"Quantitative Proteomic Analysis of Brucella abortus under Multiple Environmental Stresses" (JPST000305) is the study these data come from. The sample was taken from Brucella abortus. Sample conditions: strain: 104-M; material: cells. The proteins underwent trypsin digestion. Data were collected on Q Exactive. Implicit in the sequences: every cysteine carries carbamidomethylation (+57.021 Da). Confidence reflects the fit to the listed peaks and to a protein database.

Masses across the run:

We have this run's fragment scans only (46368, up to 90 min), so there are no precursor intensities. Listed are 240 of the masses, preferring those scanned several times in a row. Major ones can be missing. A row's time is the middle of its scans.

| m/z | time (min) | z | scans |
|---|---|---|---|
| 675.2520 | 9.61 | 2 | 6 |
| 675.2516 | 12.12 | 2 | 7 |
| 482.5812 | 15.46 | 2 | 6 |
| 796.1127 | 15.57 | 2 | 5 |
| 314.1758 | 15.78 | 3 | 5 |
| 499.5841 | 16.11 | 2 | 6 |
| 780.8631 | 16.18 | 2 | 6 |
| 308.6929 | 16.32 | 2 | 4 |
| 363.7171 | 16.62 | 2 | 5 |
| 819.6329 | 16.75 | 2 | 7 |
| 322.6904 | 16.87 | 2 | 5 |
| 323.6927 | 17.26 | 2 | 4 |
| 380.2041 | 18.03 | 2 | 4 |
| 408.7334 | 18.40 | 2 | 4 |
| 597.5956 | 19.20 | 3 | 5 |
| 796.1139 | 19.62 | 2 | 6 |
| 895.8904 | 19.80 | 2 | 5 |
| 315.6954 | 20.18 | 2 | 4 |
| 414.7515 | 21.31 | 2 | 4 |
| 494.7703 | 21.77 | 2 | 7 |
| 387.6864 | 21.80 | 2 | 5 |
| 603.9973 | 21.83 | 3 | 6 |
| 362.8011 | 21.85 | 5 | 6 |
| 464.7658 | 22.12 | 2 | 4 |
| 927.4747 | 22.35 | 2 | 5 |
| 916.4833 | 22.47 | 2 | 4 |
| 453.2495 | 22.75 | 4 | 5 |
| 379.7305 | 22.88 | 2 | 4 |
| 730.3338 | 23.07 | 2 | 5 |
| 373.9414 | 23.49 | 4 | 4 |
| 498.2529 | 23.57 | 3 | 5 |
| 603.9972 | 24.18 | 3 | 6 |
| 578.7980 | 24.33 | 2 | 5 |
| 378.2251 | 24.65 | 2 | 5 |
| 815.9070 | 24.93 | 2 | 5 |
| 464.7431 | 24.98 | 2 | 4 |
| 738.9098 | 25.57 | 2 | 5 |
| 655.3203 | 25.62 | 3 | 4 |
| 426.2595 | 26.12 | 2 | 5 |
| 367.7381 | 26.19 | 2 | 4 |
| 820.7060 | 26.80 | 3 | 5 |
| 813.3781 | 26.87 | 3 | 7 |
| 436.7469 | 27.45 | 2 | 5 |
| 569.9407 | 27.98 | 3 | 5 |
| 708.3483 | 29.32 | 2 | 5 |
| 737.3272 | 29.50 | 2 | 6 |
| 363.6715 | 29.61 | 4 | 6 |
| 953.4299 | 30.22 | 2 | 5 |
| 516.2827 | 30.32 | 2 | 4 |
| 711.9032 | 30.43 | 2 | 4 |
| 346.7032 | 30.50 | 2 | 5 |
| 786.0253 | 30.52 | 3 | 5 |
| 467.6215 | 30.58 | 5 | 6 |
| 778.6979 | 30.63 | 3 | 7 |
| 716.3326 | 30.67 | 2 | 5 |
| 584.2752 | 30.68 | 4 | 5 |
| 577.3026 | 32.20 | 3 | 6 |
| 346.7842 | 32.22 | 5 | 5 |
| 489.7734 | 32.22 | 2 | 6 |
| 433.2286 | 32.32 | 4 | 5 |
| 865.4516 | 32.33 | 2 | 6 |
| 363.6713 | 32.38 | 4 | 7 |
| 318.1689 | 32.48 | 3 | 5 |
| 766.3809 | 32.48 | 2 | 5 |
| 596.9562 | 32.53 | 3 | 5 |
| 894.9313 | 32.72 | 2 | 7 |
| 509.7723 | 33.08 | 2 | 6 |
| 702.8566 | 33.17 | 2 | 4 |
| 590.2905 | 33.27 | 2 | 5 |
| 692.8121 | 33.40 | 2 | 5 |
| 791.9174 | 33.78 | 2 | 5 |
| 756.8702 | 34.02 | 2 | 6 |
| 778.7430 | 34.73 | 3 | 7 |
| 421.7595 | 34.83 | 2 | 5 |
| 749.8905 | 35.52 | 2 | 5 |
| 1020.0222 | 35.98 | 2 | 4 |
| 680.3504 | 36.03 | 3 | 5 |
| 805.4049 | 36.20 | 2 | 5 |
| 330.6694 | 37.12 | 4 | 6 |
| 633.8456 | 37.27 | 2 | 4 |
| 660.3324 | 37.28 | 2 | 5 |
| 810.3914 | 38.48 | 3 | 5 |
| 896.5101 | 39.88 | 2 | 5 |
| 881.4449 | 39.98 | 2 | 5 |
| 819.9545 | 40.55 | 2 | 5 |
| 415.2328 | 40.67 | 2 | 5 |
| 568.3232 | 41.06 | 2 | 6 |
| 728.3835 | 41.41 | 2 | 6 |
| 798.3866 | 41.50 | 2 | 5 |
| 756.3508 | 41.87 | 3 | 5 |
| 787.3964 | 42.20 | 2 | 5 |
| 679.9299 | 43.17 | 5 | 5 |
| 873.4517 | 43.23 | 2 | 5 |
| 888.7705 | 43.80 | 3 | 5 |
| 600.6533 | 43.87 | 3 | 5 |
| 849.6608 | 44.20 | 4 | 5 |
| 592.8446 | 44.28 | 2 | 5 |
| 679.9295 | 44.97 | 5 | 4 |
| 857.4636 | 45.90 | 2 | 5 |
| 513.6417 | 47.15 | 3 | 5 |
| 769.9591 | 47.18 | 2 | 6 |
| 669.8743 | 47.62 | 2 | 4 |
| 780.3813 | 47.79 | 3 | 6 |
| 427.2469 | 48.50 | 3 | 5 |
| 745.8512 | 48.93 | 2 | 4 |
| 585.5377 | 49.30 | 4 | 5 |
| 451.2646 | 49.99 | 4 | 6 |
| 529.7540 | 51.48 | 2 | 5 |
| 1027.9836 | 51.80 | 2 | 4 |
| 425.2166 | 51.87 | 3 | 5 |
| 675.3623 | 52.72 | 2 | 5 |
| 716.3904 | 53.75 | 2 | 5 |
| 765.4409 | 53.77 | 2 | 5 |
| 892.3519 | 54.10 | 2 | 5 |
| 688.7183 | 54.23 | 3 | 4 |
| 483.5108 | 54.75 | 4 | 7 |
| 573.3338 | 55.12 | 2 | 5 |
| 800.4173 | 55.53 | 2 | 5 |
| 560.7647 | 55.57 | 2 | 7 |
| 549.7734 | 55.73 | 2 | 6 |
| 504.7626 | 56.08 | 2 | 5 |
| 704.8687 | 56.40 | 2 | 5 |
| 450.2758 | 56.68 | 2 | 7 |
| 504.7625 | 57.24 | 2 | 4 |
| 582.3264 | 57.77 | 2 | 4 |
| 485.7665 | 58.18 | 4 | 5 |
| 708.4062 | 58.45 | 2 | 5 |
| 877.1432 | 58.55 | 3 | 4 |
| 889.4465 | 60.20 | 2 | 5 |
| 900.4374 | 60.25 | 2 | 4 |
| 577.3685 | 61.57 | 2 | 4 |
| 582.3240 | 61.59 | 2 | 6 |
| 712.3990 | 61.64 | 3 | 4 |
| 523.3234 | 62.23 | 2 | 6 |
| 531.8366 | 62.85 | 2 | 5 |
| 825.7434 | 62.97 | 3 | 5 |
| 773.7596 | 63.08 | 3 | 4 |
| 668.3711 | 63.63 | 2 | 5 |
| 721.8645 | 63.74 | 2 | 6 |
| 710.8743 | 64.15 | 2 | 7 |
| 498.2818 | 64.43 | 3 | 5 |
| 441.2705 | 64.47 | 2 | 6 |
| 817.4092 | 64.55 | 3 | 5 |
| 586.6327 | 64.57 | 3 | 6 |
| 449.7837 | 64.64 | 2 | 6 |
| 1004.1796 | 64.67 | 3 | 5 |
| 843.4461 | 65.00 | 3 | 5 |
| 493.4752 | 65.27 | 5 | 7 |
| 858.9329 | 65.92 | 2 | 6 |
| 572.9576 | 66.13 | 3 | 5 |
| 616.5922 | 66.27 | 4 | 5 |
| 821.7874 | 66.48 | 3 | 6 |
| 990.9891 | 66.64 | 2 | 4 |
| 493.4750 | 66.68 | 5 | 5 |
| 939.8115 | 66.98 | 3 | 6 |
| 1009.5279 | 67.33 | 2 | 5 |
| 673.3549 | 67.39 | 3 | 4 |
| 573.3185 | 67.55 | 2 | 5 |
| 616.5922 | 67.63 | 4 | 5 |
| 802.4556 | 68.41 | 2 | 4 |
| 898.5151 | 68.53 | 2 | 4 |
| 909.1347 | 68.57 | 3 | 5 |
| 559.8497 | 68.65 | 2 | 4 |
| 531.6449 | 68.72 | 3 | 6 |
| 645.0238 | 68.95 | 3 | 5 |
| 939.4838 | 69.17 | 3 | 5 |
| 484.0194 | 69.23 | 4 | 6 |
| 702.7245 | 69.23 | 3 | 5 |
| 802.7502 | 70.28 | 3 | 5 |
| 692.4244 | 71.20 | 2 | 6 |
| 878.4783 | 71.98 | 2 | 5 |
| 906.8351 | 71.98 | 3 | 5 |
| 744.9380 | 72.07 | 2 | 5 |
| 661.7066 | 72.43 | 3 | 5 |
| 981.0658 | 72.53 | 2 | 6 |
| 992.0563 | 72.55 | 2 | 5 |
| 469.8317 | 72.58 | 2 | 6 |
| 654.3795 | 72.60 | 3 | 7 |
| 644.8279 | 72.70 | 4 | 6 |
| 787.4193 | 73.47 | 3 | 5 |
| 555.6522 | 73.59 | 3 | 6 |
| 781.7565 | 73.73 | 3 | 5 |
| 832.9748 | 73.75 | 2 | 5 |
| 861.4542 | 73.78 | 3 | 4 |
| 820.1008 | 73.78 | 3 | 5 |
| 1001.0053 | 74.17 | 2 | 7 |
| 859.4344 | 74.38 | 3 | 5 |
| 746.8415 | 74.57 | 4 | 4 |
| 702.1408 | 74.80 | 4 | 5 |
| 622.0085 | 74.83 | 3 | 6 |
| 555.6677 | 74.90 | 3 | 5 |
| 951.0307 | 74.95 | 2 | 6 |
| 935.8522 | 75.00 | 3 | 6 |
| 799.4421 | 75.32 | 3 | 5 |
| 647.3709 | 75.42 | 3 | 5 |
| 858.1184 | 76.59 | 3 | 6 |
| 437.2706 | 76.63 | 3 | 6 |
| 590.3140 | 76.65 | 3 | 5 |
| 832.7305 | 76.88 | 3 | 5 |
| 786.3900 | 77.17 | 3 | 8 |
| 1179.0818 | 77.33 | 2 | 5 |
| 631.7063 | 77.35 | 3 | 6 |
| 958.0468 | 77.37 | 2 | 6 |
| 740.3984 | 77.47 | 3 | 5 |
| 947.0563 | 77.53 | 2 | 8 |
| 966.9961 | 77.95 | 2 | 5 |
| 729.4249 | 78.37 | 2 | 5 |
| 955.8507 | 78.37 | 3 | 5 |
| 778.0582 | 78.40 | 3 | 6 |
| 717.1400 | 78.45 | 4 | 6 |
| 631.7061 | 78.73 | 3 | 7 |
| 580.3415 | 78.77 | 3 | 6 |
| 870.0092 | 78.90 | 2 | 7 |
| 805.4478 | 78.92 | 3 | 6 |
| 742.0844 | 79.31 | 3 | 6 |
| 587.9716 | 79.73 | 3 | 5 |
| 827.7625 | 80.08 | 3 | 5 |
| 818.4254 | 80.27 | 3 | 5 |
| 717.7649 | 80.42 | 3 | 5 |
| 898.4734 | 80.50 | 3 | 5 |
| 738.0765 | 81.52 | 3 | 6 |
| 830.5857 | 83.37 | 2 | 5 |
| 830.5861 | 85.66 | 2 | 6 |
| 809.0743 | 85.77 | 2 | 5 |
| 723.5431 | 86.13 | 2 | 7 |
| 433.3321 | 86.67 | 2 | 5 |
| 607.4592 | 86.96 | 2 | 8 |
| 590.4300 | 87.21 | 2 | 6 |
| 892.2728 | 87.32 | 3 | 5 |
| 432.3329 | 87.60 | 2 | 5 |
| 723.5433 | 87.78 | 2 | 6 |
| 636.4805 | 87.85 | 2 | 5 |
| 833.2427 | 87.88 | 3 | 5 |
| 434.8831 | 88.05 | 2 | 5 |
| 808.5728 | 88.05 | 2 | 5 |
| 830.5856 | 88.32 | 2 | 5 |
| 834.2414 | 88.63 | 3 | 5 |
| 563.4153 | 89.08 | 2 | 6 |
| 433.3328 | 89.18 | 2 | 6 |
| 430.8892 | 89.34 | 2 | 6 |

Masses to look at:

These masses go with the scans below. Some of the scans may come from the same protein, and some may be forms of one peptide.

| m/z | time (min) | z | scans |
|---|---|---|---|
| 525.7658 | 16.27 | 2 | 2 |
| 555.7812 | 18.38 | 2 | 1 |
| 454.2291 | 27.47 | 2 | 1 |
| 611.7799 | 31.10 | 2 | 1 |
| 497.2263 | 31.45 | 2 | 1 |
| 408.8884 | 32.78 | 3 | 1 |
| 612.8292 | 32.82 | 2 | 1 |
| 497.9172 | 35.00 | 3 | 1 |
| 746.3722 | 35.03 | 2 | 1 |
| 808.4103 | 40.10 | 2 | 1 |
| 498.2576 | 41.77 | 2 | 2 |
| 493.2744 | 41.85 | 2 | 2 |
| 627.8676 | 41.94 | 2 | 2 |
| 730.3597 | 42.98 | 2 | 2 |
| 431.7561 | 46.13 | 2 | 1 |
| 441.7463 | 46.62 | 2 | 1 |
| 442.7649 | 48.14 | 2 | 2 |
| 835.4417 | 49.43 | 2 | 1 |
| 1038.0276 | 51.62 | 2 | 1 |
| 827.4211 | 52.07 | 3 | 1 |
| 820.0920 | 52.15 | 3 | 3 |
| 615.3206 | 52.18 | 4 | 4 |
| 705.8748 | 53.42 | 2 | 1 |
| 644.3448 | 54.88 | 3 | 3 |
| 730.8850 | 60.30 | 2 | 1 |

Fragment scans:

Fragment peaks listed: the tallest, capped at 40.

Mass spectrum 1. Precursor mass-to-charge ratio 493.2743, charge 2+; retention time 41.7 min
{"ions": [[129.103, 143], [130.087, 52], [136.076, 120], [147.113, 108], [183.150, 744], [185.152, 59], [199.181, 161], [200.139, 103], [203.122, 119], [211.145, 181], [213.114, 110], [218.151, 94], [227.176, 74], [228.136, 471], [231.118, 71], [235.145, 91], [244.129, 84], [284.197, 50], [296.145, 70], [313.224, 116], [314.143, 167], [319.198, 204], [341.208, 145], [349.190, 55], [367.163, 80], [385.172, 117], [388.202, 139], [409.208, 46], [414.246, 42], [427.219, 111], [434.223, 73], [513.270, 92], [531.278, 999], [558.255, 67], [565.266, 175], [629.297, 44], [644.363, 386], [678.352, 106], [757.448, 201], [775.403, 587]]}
Rank 1: PIPLSEMAK (secure, 99%)
From: Fructose-1,6-bisphosphate aldolase (fbaA, Q578Z2)
Peak labels: 147.113 = y1 | 218.151 = y2 | 349.190 = y3 | 565.266 = y5 | 678.352 = y6 | 775.403 = y7 | 388.202 = y7^2+ | 211.145 = b2 | 129.103 = y1-18 | 130.087 = y1-17 | 200.139 = y2-18 | 183.150 = a2 | 427.219 = int(PLSE) | 629.297 = int(PLSEMA)

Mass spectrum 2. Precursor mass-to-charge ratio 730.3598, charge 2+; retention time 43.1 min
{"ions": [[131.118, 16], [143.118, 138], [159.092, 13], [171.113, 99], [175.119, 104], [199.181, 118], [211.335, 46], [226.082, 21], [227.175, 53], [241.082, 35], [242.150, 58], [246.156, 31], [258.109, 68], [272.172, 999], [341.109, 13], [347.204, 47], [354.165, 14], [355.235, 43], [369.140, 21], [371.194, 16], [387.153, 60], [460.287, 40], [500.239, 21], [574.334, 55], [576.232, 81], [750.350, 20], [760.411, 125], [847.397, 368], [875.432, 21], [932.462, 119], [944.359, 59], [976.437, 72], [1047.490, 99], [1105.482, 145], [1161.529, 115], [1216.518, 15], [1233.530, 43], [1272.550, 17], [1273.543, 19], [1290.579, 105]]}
Rank 1: ILQEEPSEFDPR (secure, 99%)
From: Fructose-1,6-bisphosphate aldolase (fbaA, Q578Z2)
Peak labels: 175.119 = y1 | 272.172 = y2 | 750.350 = y6 | 847.397 = y7 | 976.437 = y8 | 1105.482 = y9 | 1233.530 = y10 | 227.175 = b2 | 355.235 = b3 | 1216.518 = y10-17 | 199.181 = a2 | 242.150 = int(LQ) | 258.109 = int(QE) | 369.140 = int(QEE-18) | 371.194 = int(LQE) | 387.153 = int(QEE) | 500.239 = int(LQEE) | 576.232 = int(PSEFD)
Likely also present: AVENDGDWNLTAR, charge 2, m/z 730.84; its peaks: 171.113 = b2 | 246.156 = y2 | 347.204 = y3 | 460.287 = y4 | 574.334 = y5 | 760.411 = y6 | 932.462 = y8 | 1047.490 = y9 | 1161.529 = y10 | 1290.579 = y11

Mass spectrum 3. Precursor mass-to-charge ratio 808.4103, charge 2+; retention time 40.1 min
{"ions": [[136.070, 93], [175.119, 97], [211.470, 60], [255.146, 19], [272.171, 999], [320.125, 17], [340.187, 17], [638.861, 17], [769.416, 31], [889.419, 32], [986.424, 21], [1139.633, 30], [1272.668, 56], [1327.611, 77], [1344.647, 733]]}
Rank 1: RILQEEPSEFDPR (probable, 90%)
From: Fructose-1,6-bisphosphate aldolase (fbaA, Q578Z2)
Peak labels: 175.119 = y1 | 272.171 = y2 | 769.416 = b6 | 1344.647 = b11 | 255.146 = y2-17 | 1327.611 = b11-17

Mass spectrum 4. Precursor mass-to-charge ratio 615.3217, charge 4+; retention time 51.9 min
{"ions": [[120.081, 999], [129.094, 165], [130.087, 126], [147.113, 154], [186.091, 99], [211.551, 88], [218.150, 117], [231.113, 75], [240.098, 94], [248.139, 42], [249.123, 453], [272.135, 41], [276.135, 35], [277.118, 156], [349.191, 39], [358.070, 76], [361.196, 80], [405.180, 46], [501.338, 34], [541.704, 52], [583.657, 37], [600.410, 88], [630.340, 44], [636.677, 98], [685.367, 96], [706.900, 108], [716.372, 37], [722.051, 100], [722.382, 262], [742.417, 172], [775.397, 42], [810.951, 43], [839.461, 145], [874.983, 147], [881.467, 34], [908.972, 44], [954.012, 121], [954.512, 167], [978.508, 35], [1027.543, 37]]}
Against scan 1, this peptide measures about 1472.72 Da heavier. Recurring here: that scan's y1, y2, y3 and y7.
Rank 1: FEQFGTAGHAASIRPIPLSEMAK (secure, 99%)
From: Fructose-1,6-bisphosphate aldolase (fbaA, Q578Z2)
Peak labels: 147.113 = y1 | 218.150 = y2 | 349.191 = y3 | 775.397 = y7 | 706.900 = y13^2+ | 742.417 = y14^2+ | 810.951 = y15^2+ | 839.461 = y16^2+ | 874.983 = y17^2+ | 583.657 = y17^3+ | 954.012 = y19^2+ | 1027.543 = y20^2+ | 685.367 = y20^3+ | 277.118 = b2 | 405.180 = b3 | 130.087 = y1-17 | 249.123 = a2 | 248.139 = int(QF-28) | 276.135 = int(QF) | 120.081 = Imm-F | 954.512 = y19^2+ isotope

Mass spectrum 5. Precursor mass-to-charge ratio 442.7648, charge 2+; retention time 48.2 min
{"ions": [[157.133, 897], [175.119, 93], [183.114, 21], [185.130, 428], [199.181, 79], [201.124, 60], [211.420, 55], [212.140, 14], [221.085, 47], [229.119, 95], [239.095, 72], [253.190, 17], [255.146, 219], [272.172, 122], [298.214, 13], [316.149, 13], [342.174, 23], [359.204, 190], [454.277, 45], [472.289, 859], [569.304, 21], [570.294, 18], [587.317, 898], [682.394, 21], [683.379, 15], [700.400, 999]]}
Rank 1: ALLDLSPR (secure, 99%)
From: NuoM, NADH dehydrogenase I, M subunit (nuoM, Q57DT9)
Peak labels: 175.119 = y1 | 272.172 = y2 | 359.204 = y3 | 472.289 = y4 | 587.317 = y5 | 700.400 = y6 | 185.130 = b2 | 298.214 = b3 | 255.146 = y2-17 | 454.277 = y4-18 | 569.304 = y5-18 | 570.294 = y5-17 | 682.394 = y6-18 | 683.379 = y6-17 | 157.133 = a2 | 183.114 = int(LS-18) | 201.124 = int(LS) | 229.119 = int(LD) | 316.149 = int(DLS)

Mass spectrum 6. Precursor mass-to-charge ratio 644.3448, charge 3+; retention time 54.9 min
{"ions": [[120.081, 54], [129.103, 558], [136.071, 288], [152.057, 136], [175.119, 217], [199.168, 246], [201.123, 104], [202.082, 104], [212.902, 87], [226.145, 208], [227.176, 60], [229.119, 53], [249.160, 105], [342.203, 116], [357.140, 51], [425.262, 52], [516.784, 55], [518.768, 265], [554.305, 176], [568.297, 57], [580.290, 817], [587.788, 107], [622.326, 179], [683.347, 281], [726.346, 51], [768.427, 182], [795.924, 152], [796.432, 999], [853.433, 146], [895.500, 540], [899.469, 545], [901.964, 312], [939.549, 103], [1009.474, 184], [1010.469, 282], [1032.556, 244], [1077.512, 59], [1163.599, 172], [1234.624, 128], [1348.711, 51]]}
Rank 1: KPDGSVLAMHVIEEIHR (secure, 99%)
From: Fructose-1,6-bisphosphate aldolase (fbaA, Q578Z2)
Peak labels: 175.119 = y1 | 425.262 = y3 | 554.305 = y4 | 683.347 = y5 | 796.432 = y6 | 895.500 = y7 | 1032.556 = y8 | 516.784 = y8^2+ | 1163.599 = y9 | 795.924 = y14^2+ | 853.433 = y15^2+ | 901.964 = y16^2+ | 768.427 = b8 | 899.469 = b9 | 518.768 = b10^2+ | 568.297 = b11^2+ | 342.203 = int(VIE) | 357.140 = int(PDGS)

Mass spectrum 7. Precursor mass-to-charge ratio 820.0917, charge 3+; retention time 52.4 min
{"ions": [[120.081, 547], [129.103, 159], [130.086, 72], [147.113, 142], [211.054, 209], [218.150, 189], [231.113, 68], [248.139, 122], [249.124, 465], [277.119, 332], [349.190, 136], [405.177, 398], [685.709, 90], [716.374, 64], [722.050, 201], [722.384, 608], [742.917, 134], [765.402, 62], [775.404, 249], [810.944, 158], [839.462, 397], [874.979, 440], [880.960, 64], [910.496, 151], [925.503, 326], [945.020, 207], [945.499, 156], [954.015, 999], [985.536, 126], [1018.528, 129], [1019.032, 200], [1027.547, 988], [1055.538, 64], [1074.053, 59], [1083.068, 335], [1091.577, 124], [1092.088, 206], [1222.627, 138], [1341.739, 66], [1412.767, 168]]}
The same neutral mass as scan 4, at another charge. Recurring here: scan 4's y2, y3, y7, y15^2+, y16^2+, y17^2+, y19^2+ and y20^2+.
Rank 1: FEQFGTAGHAASIRPIPLSEMAK (secure, 99%)
From: Fructose-1,6-bisphosphate aldolase (fbaA, Q578Z2)
Peak labels: 147.113 = y1 | 218.150 = y2 | 349.190 = y3 | 775.404 = y7 | 985.536 = y9 | 810.944 = y15^2+ | 839.462 = y16^2+ | 874.979 = y17^2+ | 925.503 = y18^2+ | 954.015 = y19^2+ | 1027.547 = y20^2+ | 1091.577 = y21^2+ | 277.119 = b2 | 405.177 = b3 | 1055.538 = b20^2+ | 129.103 = y1-18 | 130.086 = y1-17 | 945.499 = y19-17^2+ | 1019.032 = y20-17^2+ | 1083.068 = y21-17^2+ | 249.124 = a2 | 120.081 = Imm-F | 1092.088 = y21^2+ isotope

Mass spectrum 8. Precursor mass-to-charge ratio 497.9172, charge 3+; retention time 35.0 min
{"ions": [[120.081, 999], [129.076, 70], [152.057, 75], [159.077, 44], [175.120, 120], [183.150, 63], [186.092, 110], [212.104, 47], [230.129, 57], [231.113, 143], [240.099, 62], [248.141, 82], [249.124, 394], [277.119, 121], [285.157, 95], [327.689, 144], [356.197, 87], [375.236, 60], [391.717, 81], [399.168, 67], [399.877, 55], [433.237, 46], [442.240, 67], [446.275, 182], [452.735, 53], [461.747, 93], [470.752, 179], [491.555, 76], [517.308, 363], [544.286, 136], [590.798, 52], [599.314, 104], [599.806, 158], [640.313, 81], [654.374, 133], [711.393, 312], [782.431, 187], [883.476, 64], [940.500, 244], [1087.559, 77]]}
Against scan 7, the neutral mass is about 966.52 Da lighter. Shared peaks include that scan's b2. Moved by the same mass, divided by the ion's charge: that scan's y15^2+ to 327.689 (y6^2+ here), y16^2+ to 356.197 (y7^2+ here), y17^2+ to 391.717 (y8^2+ here), y18^2+ to 442.240 (y9^2+ here), y19^2+ to 470.752 (y10^2+ here).
Rank 1: FEQFGTAGHAASIR (secure, 99%)
From: Fructose-1,6-bisphosphate aldolase (fbaA, Q578Z2)
Peak labels: 175.120 = y1 | 375.236 = y3 | 446.275 = y4 | 517.308 = y5 | 654.374 = y6 | 327.689 = y6^2+ | 711.393 = y7 | 356.197 = y7^2+ | 782.431 = y8 | 391.717 = y8^2+ | 883.476 = y9 | 442.240 = y9^2+ | 940.500 = y10 | 470.752 = y10^2+ | 1087.559 = y11 | 544.286 = y11^2+ | 277.119 = b2 | 433.237 = y9-18^2+ | 461.747 = y10-18^2+ | 599.314 = y12-18^2+ | 599.806 = y12-17^2+ | 249.124 = a2 | 159.077 = int(GT) | 120.081 = Imm-F

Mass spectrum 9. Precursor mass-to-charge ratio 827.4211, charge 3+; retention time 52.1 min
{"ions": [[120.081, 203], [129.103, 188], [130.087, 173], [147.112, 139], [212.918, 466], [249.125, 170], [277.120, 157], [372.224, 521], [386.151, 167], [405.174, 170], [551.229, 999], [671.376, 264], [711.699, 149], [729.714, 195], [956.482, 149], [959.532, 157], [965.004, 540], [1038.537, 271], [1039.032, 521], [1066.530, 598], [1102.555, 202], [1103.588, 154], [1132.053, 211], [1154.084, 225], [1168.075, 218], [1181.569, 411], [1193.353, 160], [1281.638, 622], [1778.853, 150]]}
Rank 1: FEQFGTAGHAASIRPIPLSEMAK with a sodium ion in place of a proton (+21.982 Da) (unlocalised) (uncertain, 40%)
From: Fructose-1,6-bisphosphate aldolase (fbaA, Q578Z2), if the peptide is right
Peak labels: 147.112 = y1 | 965.004 = y19^2+ | 1038.537 = y20^2+ | 1102.555 = y21^2+ | 277.120 = b2 | 405.174 = b3 | 1066.530 = b20^2+ | 1132.053 = b21^2+ | 129.103 = y1-18 | 130.087 = y1-17 | 956.482 = y19-17^2+ | 249.125 = a2 | 120.081 = Imm-F | 1039.032 = y20^2+ isotope

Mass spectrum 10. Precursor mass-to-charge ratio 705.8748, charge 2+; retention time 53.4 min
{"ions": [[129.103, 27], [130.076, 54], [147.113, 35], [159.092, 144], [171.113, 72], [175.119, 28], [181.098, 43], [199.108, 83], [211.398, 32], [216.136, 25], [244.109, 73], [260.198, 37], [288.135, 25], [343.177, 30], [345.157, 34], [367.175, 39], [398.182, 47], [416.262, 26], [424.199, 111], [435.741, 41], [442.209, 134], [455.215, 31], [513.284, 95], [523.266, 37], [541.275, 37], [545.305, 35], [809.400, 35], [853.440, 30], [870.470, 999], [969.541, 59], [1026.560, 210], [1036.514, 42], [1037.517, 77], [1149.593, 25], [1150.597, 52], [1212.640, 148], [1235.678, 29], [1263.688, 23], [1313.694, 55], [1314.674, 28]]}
Rank 1: PTWGVPVEEIQR (secure, 99%)
From: Fructose-1,6-bisphosphate aldolase (fbaA, Q578Z2)
Peak labels: 175.119 = y1 | 416.262 = y3 | 545.305 = y4 | 870.470 = y7 | 435.741 = y7^2+ | 969.541 = y8 | 1026.560 = y9 | 1212.640 = y10 | 1313.694 = y11 | 199.108 = b2 | 442.209 = b4 | 541.275 = b5 | 853.440 = y7-17 | 181.098 = b2-18 | 367.175 = b3-18 | 424.199 = b4-18 | 523.266 = b5-18 | 171.113 = a2 | 513.284 = a5 | 244.109 = int(WG) | 288.135 = int(TW) | 343.177 = int(WGV) | 345.157 = int(TWG) | 455.215 = int(PVEE) | 159.092 = Imm-W

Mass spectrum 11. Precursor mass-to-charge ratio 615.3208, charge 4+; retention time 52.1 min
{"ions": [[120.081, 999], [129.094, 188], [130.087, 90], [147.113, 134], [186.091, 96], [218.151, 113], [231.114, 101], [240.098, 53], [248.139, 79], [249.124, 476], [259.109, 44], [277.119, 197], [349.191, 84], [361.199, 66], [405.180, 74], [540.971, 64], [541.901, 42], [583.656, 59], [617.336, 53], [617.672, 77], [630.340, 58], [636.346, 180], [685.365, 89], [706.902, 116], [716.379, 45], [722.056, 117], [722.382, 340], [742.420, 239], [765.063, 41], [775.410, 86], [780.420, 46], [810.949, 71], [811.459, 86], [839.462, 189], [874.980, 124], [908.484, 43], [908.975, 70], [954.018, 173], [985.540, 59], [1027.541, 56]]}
Same neutral mass as scan 7, at another charge and at about the same time. Recurring here: scan 7's y3, y7, y9, y15^2+, y16^2+, y17^2+, y19^2+ and y20^2+.
Rank 1: FEQFGTAGHAASIRPIPLSEMAK (secure, 99%)
From: Fructose-1,6-bisphosphate aldolase (fbaA, Q578Z2)
Peak labels: 147.113 = y1 | 218.151 = y2 | 349.191 = y3 | 775.410 = y7 | 985.540 = y9 | 706.902 = y13^2+ | 742.420 = y14^2+ | 810.949 = y15^2+ | 540.971 = y15^3+ | 839.462 = y16^2+ | 874.980 = y17^2+ | 583.656 = y17^3+ | 617.336 = y18^3+ | 954.018 = y19^2+ | 636.346 = y19^3+ | 1027.541 = y20^2+ | 685.365 = y20^3+ | 277.119 = b2 | 405.180 = b3 | 130.087 = y1-17 | 259.109 = b2-18 | 249.124 = a2 | 120.081 = Imm-F | 617.672 = y18^3+ isotope

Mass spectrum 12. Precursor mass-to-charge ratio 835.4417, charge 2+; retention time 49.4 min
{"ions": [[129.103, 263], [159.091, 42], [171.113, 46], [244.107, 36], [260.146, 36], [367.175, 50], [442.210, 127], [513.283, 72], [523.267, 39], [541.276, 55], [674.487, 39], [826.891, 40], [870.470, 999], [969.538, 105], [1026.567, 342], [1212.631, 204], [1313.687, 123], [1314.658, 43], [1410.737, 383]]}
Relative to scan 10, the neutral mass is about 259.13 Da heavier. Recurring here: scan 10's y7, y8, y9, y10 and y11.
Rank 1: MKPTWGVPVEEIQR (probable, 90%)
From: Fructose-1,6-bisphosphate aldolase (fbaA, Q578Z2)
Peak labels: 870.470 = y7 | 969.538 = y8 | 1026.567 = y9 | 1212.631 = y10 | 1313.687 = y11 | 1410.737 = y12 | 260.146 = b2 | 244.107 = int(WG) | 442.210 = int(PTWG) | 513.283 = int(KPTW) | 541.276 = int(PTWGV) | 159.091 = Imm-W

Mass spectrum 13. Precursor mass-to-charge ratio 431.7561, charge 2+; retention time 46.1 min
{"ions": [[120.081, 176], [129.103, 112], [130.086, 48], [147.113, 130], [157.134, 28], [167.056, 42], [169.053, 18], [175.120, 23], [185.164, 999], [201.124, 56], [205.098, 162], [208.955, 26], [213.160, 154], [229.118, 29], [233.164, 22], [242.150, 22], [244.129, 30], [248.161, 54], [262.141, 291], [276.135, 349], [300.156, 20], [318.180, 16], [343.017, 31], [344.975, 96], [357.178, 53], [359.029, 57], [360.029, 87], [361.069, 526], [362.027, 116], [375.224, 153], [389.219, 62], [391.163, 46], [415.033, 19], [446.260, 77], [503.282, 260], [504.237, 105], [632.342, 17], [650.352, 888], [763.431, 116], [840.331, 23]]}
Rank 1: VIFGALDK (secure, 99%)
From: NuoM, NADH dehydrogenase I, M subunit (nuoM, Q57DT9)
Peak labels: 147.113 = y1 | 262.141 = y2 | 375.224 = y3 | 446.260 = y4 | 503.282 = y5 | 650.352 = y6 | 763.431 = y7 | 213.160 = b2 | 129.103 = y1-18 | 130.086 = y1-17 | 244.129 = y2-18 | 632.342 = y6-18 | 185.164 = a2 | 201.124 = int(LD-28) | 205.098 = int(FG) | 229.118 = int(LD) | 242.150 = int(GAL) | 276.135 = int(FGA) | 300.156 = int(ALD) | 318.180 = int(IFG) | 357.178 = int(GALD) | 389.219 = int(IFGA) | 120.081 = Imm-F

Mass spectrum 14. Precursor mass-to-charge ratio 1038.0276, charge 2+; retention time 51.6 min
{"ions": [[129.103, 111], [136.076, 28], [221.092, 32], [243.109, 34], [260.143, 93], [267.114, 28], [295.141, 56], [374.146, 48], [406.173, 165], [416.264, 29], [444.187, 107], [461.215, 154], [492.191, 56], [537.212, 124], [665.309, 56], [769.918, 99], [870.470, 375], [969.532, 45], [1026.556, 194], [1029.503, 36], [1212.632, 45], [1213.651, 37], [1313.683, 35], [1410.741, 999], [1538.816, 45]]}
Compared with scan 12, the neutral mass is about 405.17 Da heavier. Recurring here: scan 12's y7, y8, y9, y10, y11 and y12. Moved by the same mass: scan 12's b2 to 665.309 (b6 here).
Rank 1: YGGQMKPTWGVPVEEIQR (secure, 99%)
From: Fructose-1,6-bisphosphate aldolase (fbaA, Q578Z2)
Peak labels: 416.264 = y3 | 870.470 = y7 | 969.532 = y8 | 1026.556 = y9 | 1212.632 = y10 | 1313.683 = y11 | 1410.741 = y12 | 1538.816 = y13 | 769.918 = y13^2+ | 221.092 = b2 | 406.173 = b4 | 537.212 = b5 | 665.309 = b6 | 1029.503 = precursor-17^2+ | 243.109 = int(GGQ) | 260.143 = int(MK) | 374.146 = int(GGQM) | 136.076 = Imm-Y

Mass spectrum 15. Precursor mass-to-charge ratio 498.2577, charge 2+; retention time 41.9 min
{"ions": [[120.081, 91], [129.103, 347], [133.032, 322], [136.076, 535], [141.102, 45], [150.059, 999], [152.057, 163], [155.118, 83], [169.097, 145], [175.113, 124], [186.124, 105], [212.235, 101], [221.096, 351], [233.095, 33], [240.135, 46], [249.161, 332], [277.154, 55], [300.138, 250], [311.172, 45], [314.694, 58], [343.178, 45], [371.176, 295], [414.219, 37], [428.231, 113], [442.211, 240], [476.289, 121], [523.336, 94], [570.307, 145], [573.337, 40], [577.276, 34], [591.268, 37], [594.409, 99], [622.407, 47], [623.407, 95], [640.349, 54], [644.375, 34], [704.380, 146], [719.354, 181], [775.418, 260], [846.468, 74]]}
Rank 1: YLKPAMAAM (secure, 99%)
From: Fructose-1,6-bisphosphate aldolase (fbaA, Q578Z2)
Peak labels: 150.059 = y1 | 221.096 = y2 | 591.268 = y6 | 719.354 = y7 | 277.154 = b2 | 573.337 = b5 | 704.380 = b6 | 775.418 = b7 | 846.468 = b8 | 249.161 = a2 | 141.102 = int(PA-28) | 169.097 = int(PA) | 300.138 = int(PAM) | 371.176 = int(PAMA) | 428.231 = int(KPAM) | 442.211 = int(PAMAA) | 136.076 = Imm-Y

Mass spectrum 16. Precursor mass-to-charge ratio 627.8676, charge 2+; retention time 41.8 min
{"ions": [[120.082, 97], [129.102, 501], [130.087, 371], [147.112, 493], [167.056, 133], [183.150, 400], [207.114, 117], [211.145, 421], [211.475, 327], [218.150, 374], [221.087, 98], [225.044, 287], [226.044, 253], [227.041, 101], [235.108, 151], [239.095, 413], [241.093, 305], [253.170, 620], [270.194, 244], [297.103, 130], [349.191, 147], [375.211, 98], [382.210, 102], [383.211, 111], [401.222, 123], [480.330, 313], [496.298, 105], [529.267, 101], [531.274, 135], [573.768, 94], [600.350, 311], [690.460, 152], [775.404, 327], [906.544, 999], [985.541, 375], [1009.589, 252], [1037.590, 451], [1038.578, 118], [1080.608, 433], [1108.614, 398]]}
Compared with scan 1, this peptide measures about 269.19 Da heavier. Recurring here: that scan's y1, y2, y3 and y7. Moved by the same mass: that scan's b2 to 480.330 (b4 here).
Rank 1: IRPIPLSEMAK (secure, 99%)
From: Fructose-1,6-bisphosphate aldolase (fbaA, Q578Z2)
Peak labels: 147.112 = y1 | 218.150 = y2 | 349.191 = y3 | 775.404 = y7 | 985.541 = y9 | 270.194 = b2 | 480.330 = b4 | 690.460 = b6 | 906.544 = b8 | 1037.590 = b9 | 1108.614 = b10 | 129.102 = y1-18 | 130.087 = y1-17 | 253.170 = b2-17 | 1009.589 = a9 | 183.150 = int(PI-28) | 211.145 = int(PI)

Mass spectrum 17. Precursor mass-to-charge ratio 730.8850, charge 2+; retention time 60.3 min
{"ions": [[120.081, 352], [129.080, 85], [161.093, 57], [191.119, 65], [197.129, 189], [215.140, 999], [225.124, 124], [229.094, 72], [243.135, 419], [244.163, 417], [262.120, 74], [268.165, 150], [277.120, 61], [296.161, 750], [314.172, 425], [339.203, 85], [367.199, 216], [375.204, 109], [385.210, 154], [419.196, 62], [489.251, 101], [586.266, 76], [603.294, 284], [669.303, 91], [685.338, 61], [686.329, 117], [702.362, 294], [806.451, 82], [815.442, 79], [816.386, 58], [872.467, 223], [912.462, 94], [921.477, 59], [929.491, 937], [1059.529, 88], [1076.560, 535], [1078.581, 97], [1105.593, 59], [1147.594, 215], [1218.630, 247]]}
Rank 1: EIAAFGGLVNNMPK (secure, 99%)
From: NuoM, NADH dehydrogenase I, M subunit (nuoM, Q57DT9)
Peak labels: 244.163 = y2 | 375.204 = y3 | 489.251 = y4 | 603.294 = y5 | 702.362 = y6 | 815.442 = y7 | 872.467 = y8 | 929.491 = y9 | 1076.560 = y10 | 1147.594 = y11 | 1218.630 = y12 | 243.135 = b2 | 314.172 = b3 | 385.210 = b4 | 586.266 = y5-17 | 685.338 = y6-17 | 912.462 = y9-17 | 1059.529 = y10-17 | 225.124 = b2-18 | 296.161 = b3-18 | 367.199 = b4-18 | 215.140 = a2 | 229.094 = int(NN) | 262.120 = int(FGG) | 120.081 = Imm-F

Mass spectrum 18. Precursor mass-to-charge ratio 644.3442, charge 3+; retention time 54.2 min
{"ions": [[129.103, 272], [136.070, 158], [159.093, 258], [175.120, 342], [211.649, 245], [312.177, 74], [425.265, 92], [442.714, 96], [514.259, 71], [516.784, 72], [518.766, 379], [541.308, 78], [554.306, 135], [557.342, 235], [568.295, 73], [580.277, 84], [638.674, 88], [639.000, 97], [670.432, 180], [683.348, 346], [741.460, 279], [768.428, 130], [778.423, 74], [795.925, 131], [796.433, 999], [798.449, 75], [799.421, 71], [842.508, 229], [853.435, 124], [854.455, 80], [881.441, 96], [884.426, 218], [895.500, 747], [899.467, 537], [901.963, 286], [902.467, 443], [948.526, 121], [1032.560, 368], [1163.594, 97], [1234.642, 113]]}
The same precursor as scan 6. The peaks in common include that scan's y6, y7, y8, y8^2+, y9, y14^2+, y15^2+ and y16^2+.
Rank 1: KPDGSVLAMHVIEEIHR (secure, 99%)
From: Fructose-1,6-bisphosphate aldolase (fbaA, Q578Z2)
Peak labels: 175.120 = y1 | 312.177 = y2 | 425.265 = y3 | 554.306 = y4 | 683.348 = y5 | 796.433 = y6 | 895.500 = y7 | 1032.560 = y8 | 516.784 = y8^2+ | 1163.594 = y9 | 1234.642 = y10 | 795.925 = y14^2+ | 853.435 = y15^2+ | 901.963 = y16^2+ | 768.428 = b8 | 899.467 = b9 | 518.766 = b10^2+ | 568.295 = b11^2+ | 778.423 = y6-18 | 638.674 = precursor-17^3+ | 902.467 = y16^2+ isotope

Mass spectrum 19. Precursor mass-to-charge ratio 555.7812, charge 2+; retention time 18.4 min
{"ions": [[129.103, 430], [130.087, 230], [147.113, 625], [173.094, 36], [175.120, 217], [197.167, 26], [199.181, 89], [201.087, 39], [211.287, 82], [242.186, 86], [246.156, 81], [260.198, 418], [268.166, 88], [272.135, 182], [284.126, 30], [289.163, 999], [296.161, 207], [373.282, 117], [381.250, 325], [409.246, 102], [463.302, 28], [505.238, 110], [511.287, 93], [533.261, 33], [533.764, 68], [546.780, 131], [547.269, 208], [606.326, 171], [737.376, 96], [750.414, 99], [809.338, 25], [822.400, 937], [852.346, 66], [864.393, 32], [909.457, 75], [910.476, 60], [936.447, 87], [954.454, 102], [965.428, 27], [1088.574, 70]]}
Rank 1: KINIDTDNR with a sodium ion in place of a proton (+21.982 Da); the site is not settled (probable, 90%)
From: Fructose-1,6-bisphosphate aldolase (fbaA, Q578Z2)
Peak labels: 175.120 = y1 | 289.163 = y2 | 505.238 = y4 | 242.186 = b2 | 606.326 = b5 | 822.400 = b7 | 936.447 = b8 | 272.135 = y2-17 | 852.346 = y7-17 | 965.428 = y8-17 | 546.780 = precursor-18^2+ | 547.269 = precursor-17^2+

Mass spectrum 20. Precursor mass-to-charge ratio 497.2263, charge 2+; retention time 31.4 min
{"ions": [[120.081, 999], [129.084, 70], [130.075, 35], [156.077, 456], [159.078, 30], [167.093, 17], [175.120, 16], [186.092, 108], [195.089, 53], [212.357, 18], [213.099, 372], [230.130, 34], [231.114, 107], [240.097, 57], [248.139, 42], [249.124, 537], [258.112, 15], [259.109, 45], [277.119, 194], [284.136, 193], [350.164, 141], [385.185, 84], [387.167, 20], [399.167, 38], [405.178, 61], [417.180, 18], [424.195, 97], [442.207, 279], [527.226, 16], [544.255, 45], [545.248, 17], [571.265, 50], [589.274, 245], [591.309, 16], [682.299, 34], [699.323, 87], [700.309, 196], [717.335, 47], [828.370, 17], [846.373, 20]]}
Relative to scan 8, the neutral mass is about 498.29 Da lighter. Recurring here: scan 8's b2. Shifted by that mass: scan 8's y6 to 156.077 (y1 here), y7 to 213.099 (y2 here), y8 to 284.136 (y3 here), y9 to 385.185 (y4 here), y10 to 442.207 (y5 here).
Rank 1: FEQFGTAGH (secure, 99%)
From: Fructose-1,6-bisphosphate aldolase (fbaA, Q578Z2)
Peak labels: 156.077 = y1 | 213.099 = y2 | 284.136 = y3 | 385.185 = y4 | 442.207 = y5 | 589.274 = y6 | 717.335 = y7 | 846.373 = y8 | 277.119 = b2 | 405.178 = b3 | 195.089 = y2-18 | 424.195 = y5-18 | 571.265 = y6-18 | 699.323 = y7-18 | 700.309 = y7-17 | 350.164 = y7-18^2+ | 828.370 = y8-18 | 259.109 = b2-18 | 387.167 = b3-18 | 249.124 = a2 | 159.078 = int(GT) | 240.097 = int(EQ-18) | 258.112 = int(EQ) | 120.081 = Imm-F

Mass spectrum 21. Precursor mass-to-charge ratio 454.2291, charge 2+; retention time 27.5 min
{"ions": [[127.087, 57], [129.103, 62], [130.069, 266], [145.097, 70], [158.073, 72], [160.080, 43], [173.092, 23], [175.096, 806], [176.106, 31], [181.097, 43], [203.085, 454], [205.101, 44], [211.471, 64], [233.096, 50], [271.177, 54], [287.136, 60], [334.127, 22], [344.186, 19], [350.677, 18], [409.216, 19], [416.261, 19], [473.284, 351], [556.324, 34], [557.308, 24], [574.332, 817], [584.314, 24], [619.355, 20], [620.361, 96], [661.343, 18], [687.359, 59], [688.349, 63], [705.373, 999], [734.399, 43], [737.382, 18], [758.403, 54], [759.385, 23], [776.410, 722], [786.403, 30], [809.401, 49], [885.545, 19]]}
Rank 1: MAMTGQIR (secure, 99%)
From: Fructose-1,6-bisphosphate aldolase (fbaA, Q578Z2)
Peak labels: 416.261 = y3 | 473.284 = y4 | 574.332 = y5 | 705.373 = y6 | 776.410 = y7 | 203.085 = b2 | 334.127 = b3 | 271.177 = y2-17 | 556.324 = y5-18 | 557.308 = y5-17 | 687.359 = y6-18 | 688.349 = y6-17 | 344.186 = y6-18^2+ | 758.403 = y7-18 | 759.385 = y7-17 | 205.101 = int(MT-28) | 233.096 = int(MT) | 287.136 = int(TGQ)

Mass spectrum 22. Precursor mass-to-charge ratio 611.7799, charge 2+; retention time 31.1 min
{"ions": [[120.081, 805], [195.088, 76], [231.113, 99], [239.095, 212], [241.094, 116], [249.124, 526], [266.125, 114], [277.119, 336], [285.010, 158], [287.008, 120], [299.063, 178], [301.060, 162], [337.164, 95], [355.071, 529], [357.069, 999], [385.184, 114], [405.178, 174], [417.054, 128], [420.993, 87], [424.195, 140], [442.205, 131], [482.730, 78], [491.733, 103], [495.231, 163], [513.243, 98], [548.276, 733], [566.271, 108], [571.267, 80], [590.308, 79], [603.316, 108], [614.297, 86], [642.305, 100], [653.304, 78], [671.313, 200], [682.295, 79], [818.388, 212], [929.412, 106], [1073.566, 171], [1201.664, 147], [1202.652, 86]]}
Relative to scan 20, the neutral mass is about 229.11 Da heavier. The peaks in common include that scan's b2 and b3. Shifted by that mass: that scan's y1 to 385.184 (y4 here), y2 to 442.205 (y5 here), y3 to 513.243 (y6 here), y4 to 614.297 (y7 here), y5 to 671.313 (y8 here).
Rank 1: FEQFGTAGHAAS (secure, 99%)
From: Fructose-1,6-bisphosphate aldolase (fbaA, Q578Z2)
Peak labels: 385.184 = y4 | 442.205 = y5 | 513.243 = y6 | 614.297 = y7 | 671.313 = y8 | 818.388 = y9 | 277.119 = b2 | 405.178 = b3 | 424.195 = y5-18 | 495.231 = y6-18 | 653.304 = y8-18 | 929.412 = y10-17 | 249.124 = a2 | 266.125 = int(AGH) | 337.164 = int(AGHA) | 120.081 = Imm-F

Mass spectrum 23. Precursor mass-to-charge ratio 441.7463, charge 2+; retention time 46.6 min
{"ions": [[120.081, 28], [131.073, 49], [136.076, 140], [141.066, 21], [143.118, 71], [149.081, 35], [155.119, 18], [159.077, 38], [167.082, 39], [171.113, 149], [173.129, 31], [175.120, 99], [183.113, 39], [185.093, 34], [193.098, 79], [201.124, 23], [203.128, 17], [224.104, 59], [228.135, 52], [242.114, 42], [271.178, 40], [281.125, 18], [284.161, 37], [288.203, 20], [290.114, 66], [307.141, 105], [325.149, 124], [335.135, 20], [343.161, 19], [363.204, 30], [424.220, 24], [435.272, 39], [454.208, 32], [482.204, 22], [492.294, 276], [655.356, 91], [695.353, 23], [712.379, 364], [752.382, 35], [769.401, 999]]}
Rank 1: LGGYGFIR (secure, 99%)
From: NuoM, NADH dehydrogenase I, M subunit (nuoM, Q57DT9)
Peak labels: 175.120 = y1 | 288.203 = y2 | 435.272 = y3 | 492.294 = y4 | 655.356 = y5 | 712.379 = y6 | 769.401 = y7 | 171.113 = b2 | 228.135 = b3 | 271.178 = y2-17 | 695.353 = y6-17 | 143.118 = a2 | 335.135 = int(GGYG) | 120.081 = Imm-F | 136.076 = Imm-Y

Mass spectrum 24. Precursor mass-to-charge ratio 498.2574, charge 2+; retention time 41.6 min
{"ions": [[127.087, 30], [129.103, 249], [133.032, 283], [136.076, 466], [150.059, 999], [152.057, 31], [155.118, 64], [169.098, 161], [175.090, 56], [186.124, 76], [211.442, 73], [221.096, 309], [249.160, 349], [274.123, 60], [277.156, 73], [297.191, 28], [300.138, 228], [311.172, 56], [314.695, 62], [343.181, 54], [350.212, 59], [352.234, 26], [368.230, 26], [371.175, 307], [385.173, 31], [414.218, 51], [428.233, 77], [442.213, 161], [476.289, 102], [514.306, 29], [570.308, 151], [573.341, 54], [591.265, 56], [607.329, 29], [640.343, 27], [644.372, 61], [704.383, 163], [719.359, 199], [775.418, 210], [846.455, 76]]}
Same precursor as scan 15 and at about the same time. Shared peaks include scan 15's b5, b6, b7, b8, y1, y2, y6 and y7.
Rank 1: YLKPAMAAM (secure, 99%)
From: Fructose-1,6-bisphosphate aldolase (fbaA, Q578Z2)
Peak labels: 150.059 = y1 | 221.096 = y2 | 591.265 = y6 | 719.359 = y7 | 277.156 = b2 | 573.341 = b5 | 704.383 = b6 | 775.418 = b7 | 846.455 = b8 | 274.123 = y3-18 | 249.160 = a2 | 169.098 = int(PA) | 297.191 = int(KPA) | 300.138 = int(PAM) | 371.175 = int(PAMA) | 428.233 = int(KPAM) | 442.213 = int(PAMAA) | 136.076 = Imm-Y

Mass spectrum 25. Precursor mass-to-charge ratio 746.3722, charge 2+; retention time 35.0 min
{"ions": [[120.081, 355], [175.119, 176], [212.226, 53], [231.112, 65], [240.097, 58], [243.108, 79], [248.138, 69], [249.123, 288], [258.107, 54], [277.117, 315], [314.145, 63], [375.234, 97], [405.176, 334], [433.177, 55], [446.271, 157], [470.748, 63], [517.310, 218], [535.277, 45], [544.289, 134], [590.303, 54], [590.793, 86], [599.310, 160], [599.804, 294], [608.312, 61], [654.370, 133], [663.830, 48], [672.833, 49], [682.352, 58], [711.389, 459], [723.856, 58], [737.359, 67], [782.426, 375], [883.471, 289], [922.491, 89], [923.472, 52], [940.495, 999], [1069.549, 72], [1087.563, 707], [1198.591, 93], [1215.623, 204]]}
The same neutral mass as scan 8, in a different charge state and at about the same time. Recurring here: scan 8's y6, y7, y8, y9, y10, y10^2+, y11 and y11^2+.
Rank 1: FEQFGTAGHAASIR (secure, 99%)
From: Fructose-1,6-bisphosphate aldolase (fbaA, Q578Z2)
Peak labels: 175.119 = y1 | 375.234 = y3 | 446.271 = y4 | 517.310 = y5 | 654.370 = y6 | 711.389 = y7 | 782.426 = y8 | 883.471 = y9 | 940.495 = y10 | 470.748 = y10^2+ | 1087.563 = y11 | 544.289 = y11^2+ | 1215.623 = y12 | 608.312 = y12^2+ | 672.833 = y13^2+ | 277.117 = b2 | 405.176 = b3 | 922.491 = y10-18 | 923.472 = y10-17 | 1069.549 = y11-18 | 535.277 = y11-18^2+ | 1198.591 = y12-17 | 599.310 = y12-18^2+ | 599.804 = y12-17^2+ | 663.830 = y13-18^2+ | 249.123 = a2 | 737.359 = precursor-18^2+ | 240.097 = int(EQ-18) | 258.107 = int(EQ) | 120.081 = Imm-F

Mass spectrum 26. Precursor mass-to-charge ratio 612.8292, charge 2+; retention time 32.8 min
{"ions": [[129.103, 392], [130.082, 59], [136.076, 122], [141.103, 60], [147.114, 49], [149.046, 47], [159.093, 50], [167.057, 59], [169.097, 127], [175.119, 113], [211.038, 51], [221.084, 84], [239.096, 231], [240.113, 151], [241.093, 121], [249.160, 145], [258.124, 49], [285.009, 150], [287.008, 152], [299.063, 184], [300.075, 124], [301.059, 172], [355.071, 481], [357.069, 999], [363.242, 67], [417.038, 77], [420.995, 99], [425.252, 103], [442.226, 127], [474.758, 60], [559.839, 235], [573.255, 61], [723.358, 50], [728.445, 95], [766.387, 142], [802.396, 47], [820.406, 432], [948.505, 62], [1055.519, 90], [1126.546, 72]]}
Rank 1: YLKPAMAAMTK (probable, 90%)
From: Fructose-1,6-bisphosphate aldolase (fbaA, Q578Z2)
Peak labels: 147.114 = y1 | 723.358 = y7 | 820.406 = y8 | 948.505 = y9 | 474.758 = y9^2+ | 129.103 = y1-18 | 802.396 = y8-18 | 249.160 = a2 | 136.076 = Imm-Y

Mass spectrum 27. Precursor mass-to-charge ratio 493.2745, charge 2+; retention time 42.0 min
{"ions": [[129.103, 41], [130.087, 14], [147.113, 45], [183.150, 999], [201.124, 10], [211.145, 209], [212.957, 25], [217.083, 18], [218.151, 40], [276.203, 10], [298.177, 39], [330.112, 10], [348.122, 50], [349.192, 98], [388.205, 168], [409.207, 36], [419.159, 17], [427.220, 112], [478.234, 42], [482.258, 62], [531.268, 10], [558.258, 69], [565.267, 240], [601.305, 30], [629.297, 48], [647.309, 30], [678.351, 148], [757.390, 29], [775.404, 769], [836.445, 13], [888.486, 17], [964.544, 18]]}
The same precursor as scan 1 and at about the same time. Recurring here: scan 1's b2, y1, y2, y3, y5, y6, y7 and y7^2+.
Rank 1: PIPLSEMAK (secure, 99%)
From: Fructose-1,6-bisphosphate aldolase (fbaA, Q578Z2)
Peak labels: 147.113 = y1 | 218.151 = y2 | 349.192 = y3 | 478.234 = y4 | 565.267 = y5 | 678.351 = y6 | 775.404 = y7 | 388.205 = y7^2+ | 888.486 = y8 | 211.145 = b2 | 129.103 = y1-18 | 130.087 = y1-17 | 201.124 = y2-17 | 757.390 = y7-18 | 183.150 = a2 | 217.083 = int(SE) | 298.177 = int(PLS) | 330.112 = int(SEM-18) | 348.122 = int(SEM) | 419.159 = int(SEMA) | 427.220 = int(PLSE) | 558.258 = int(PLSEM) | 629.297 = int(PLSEMA)

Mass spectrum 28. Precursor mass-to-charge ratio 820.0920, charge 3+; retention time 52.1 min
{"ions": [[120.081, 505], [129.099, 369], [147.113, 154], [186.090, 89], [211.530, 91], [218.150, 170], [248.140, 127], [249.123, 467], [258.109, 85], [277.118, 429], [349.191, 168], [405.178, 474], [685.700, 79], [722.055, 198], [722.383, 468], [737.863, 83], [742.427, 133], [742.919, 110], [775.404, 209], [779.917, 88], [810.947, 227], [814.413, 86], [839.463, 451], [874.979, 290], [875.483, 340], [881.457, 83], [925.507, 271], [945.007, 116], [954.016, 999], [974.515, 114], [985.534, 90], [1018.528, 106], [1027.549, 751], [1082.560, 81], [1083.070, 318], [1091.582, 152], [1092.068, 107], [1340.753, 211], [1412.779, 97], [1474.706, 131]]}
Same neutral mass as scan 11, at another charge and at about the same time. Shared peaks include that scan's y7, y9, y14^2+, y15^2+, y16^2+, y17^2+, y19^2+ and y20^2+.
Rank 1: FEQFGTAGHAASIRPIPLSEMAK (secure, 99%)
From: Fructose-1,6-bisphosphate aldolase (fbaA, Q578Z2)
Peak labels: 147.113 = y1 | 218.150 = y2 | 349.191 = y3 | 775.404 = y7 | 985.534 = y9 | 1412.779 = y13 | 742.427 = y14^2+ | 810.947 = y15^2+ | 839.463 = y16^2+ | 874.979 = y17^2+ | 925.507 = y18^2+ | 954.016 = y19^2+ | 1027.549 = y20^2+ | 1091.582 = y21^2+ | 277.118 = b2 | 405.178 = b3 | 945.007 = y19-18^2+ | 1082.560 = y21-18^2+ | 1083.070 = y21-17^2+ | 249.123 = a2 | 814.413 = precursor-17^3+ | 258.109 = int(EQ) | 120.081 = Imm-F | 875.483 = y17^2+ isotope

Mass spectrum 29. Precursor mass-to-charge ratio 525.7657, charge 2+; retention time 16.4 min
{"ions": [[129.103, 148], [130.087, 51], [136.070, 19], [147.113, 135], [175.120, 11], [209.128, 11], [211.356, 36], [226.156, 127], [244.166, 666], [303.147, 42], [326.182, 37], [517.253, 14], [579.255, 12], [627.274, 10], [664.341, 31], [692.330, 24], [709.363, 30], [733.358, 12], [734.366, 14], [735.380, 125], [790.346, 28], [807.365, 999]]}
Rank 1: YRDGSLDPK (secure, 99%)
From: Fructose-1,6-bisphosphate aldolase (fbaA, Q578Z2)
Peak labels: 147.113 = y1 | 244.166 = y2 | 579.255 = b5 | 807.365 = b7 | 129.103 = y1-18 | 130.087 = y1-17 | 226.156 = y2-18 | 303.147 = b2-17 | 790.346 = b7-17 | 517.253 = precursor-17^2+

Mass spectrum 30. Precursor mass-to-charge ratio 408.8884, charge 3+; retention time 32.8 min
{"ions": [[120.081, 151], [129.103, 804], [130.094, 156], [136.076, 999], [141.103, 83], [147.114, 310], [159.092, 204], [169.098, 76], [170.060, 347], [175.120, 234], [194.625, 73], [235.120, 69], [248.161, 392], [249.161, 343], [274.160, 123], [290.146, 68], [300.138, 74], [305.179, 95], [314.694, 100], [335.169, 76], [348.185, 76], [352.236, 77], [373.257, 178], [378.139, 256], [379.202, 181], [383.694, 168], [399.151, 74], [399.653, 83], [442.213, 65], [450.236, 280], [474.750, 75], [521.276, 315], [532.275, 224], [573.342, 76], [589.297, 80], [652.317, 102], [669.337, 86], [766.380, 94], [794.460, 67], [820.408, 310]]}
The same neutral mass as scan 26, in a different charge state and at about the same time. Shared peaks include scan 26's y1, y8 and y9^2+.
Rank 1: YLKPAMAAMTK (secure, 99%)
From: Fructose-1,6-bisphosphate aldolase (fbaA, Q578Z2)
Peak labels: 147.114 = y1 | 248.161 = y2 | 379.202 = y3 | 450.236 = y4 | 521.276 = y5 | 652.317 = y6 | 820.408 = y8 | 474.750 = y9^2+ | 573.342 = b5 | 129.103 = y1-18 | 249.161 = a2 | 141.103 = int(PA-28) | 169.098 = int(PA) | 300.138 = int(PAM) | 442.213 = int(PAMAA) | 136.076 = Imm-Y

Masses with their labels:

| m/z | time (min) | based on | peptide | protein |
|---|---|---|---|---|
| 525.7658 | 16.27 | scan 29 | YRDGSLDPK | fbaA |
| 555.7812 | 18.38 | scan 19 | KINIDTDNR, carrying a sodium ion in place of a proton (+21.982 Da) at an undetermined site | fbaA |
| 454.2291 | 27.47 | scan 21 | MAMTGQIR | fbaA |
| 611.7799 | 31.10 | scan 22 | FEQFGTAGHAAS | fbaA |
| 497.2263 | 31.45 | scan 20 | FEQFGTAGH | fbaA |
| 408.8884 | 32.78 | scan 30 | YLKPAMAAMTK | fbaA |
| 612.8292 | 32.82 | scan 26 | YLKPAMAAMTK | fbaA |
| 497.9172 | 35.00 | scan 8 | FEQFGTAGHAASIR | fbaA |
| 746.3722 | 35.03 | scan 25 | FEQFGTAGHAASIR | fbaA |
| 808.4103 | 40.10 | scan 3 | RILQEEPSEFDPR | fbaA |
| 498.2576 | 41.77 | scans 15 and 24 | YLKPAMAAM | fbaA |
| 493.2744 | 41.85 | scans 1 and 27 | PIPLSEMAK | fbaA |
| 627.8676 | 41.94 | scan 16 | IRPIPLSEMAK | fbaA |
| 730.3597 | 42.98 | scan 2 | ILQEEPSEFDPR | fbaA |
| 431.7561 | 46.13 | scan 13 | VIFGALDK | nuoM |
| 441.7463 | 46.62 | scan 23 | LGGYGFIR | nuoM |
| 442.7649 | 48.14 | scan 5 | ALLDLSPR | nuoM |
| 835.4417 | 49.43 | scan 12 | MKPTWGVPVEEIQR | fbaA |
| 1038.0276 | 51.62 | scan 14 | YGGQMKPTWGVPVEEIQR | fbaA |
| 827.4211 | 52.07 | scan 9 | FEQFGTAGHAASIRPIPLSEMAK with a sodium ion in place of a proton (+21.982 Da) (unlocalised) (only a guess) | fbaA, if the peptide is right |
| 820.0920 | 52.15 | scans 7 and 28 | FEQFGTAGHAASIRPIPLSEMAK | fbaA |
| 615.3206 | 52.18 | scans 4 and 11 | FEQFGTAGHAASIRPIPLSEMAK | fbaA |
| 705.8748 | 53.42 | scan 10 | PTWGVPVEEIQR | fbaA |
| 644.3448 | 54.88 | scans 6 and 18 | KPDGSVLAMHVIEEIHR | fbaA |
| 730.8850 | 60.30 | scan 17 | EIAAFGGLVNNMPK | nuoM |

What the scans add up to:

- Scans 1, 2, 3, 4, 6, 7, 8, 10, 11, 12, 14, 15, 16, 18, 19, 20, 21, 22, 24, 25, 26, 27, 28, 29 and 30: 17 peptides of Fructose-1,6-bisphosphate aldolase (fbaA, Q578Z2). These scans cover residues 206-222, 248-265, 273-302, 304-314, 320-342 and 344-352 of its 354 residues. Scan 9 may belong here too.
- Scans 5, 13, 17 and 23: 4 peptides of NuoM, NADH dehydrogenase I, M subunit (nuoM, Q57DT9). These scans cover residues 255-262, 359-372, 432-439 and 444-451 of its 502 residues.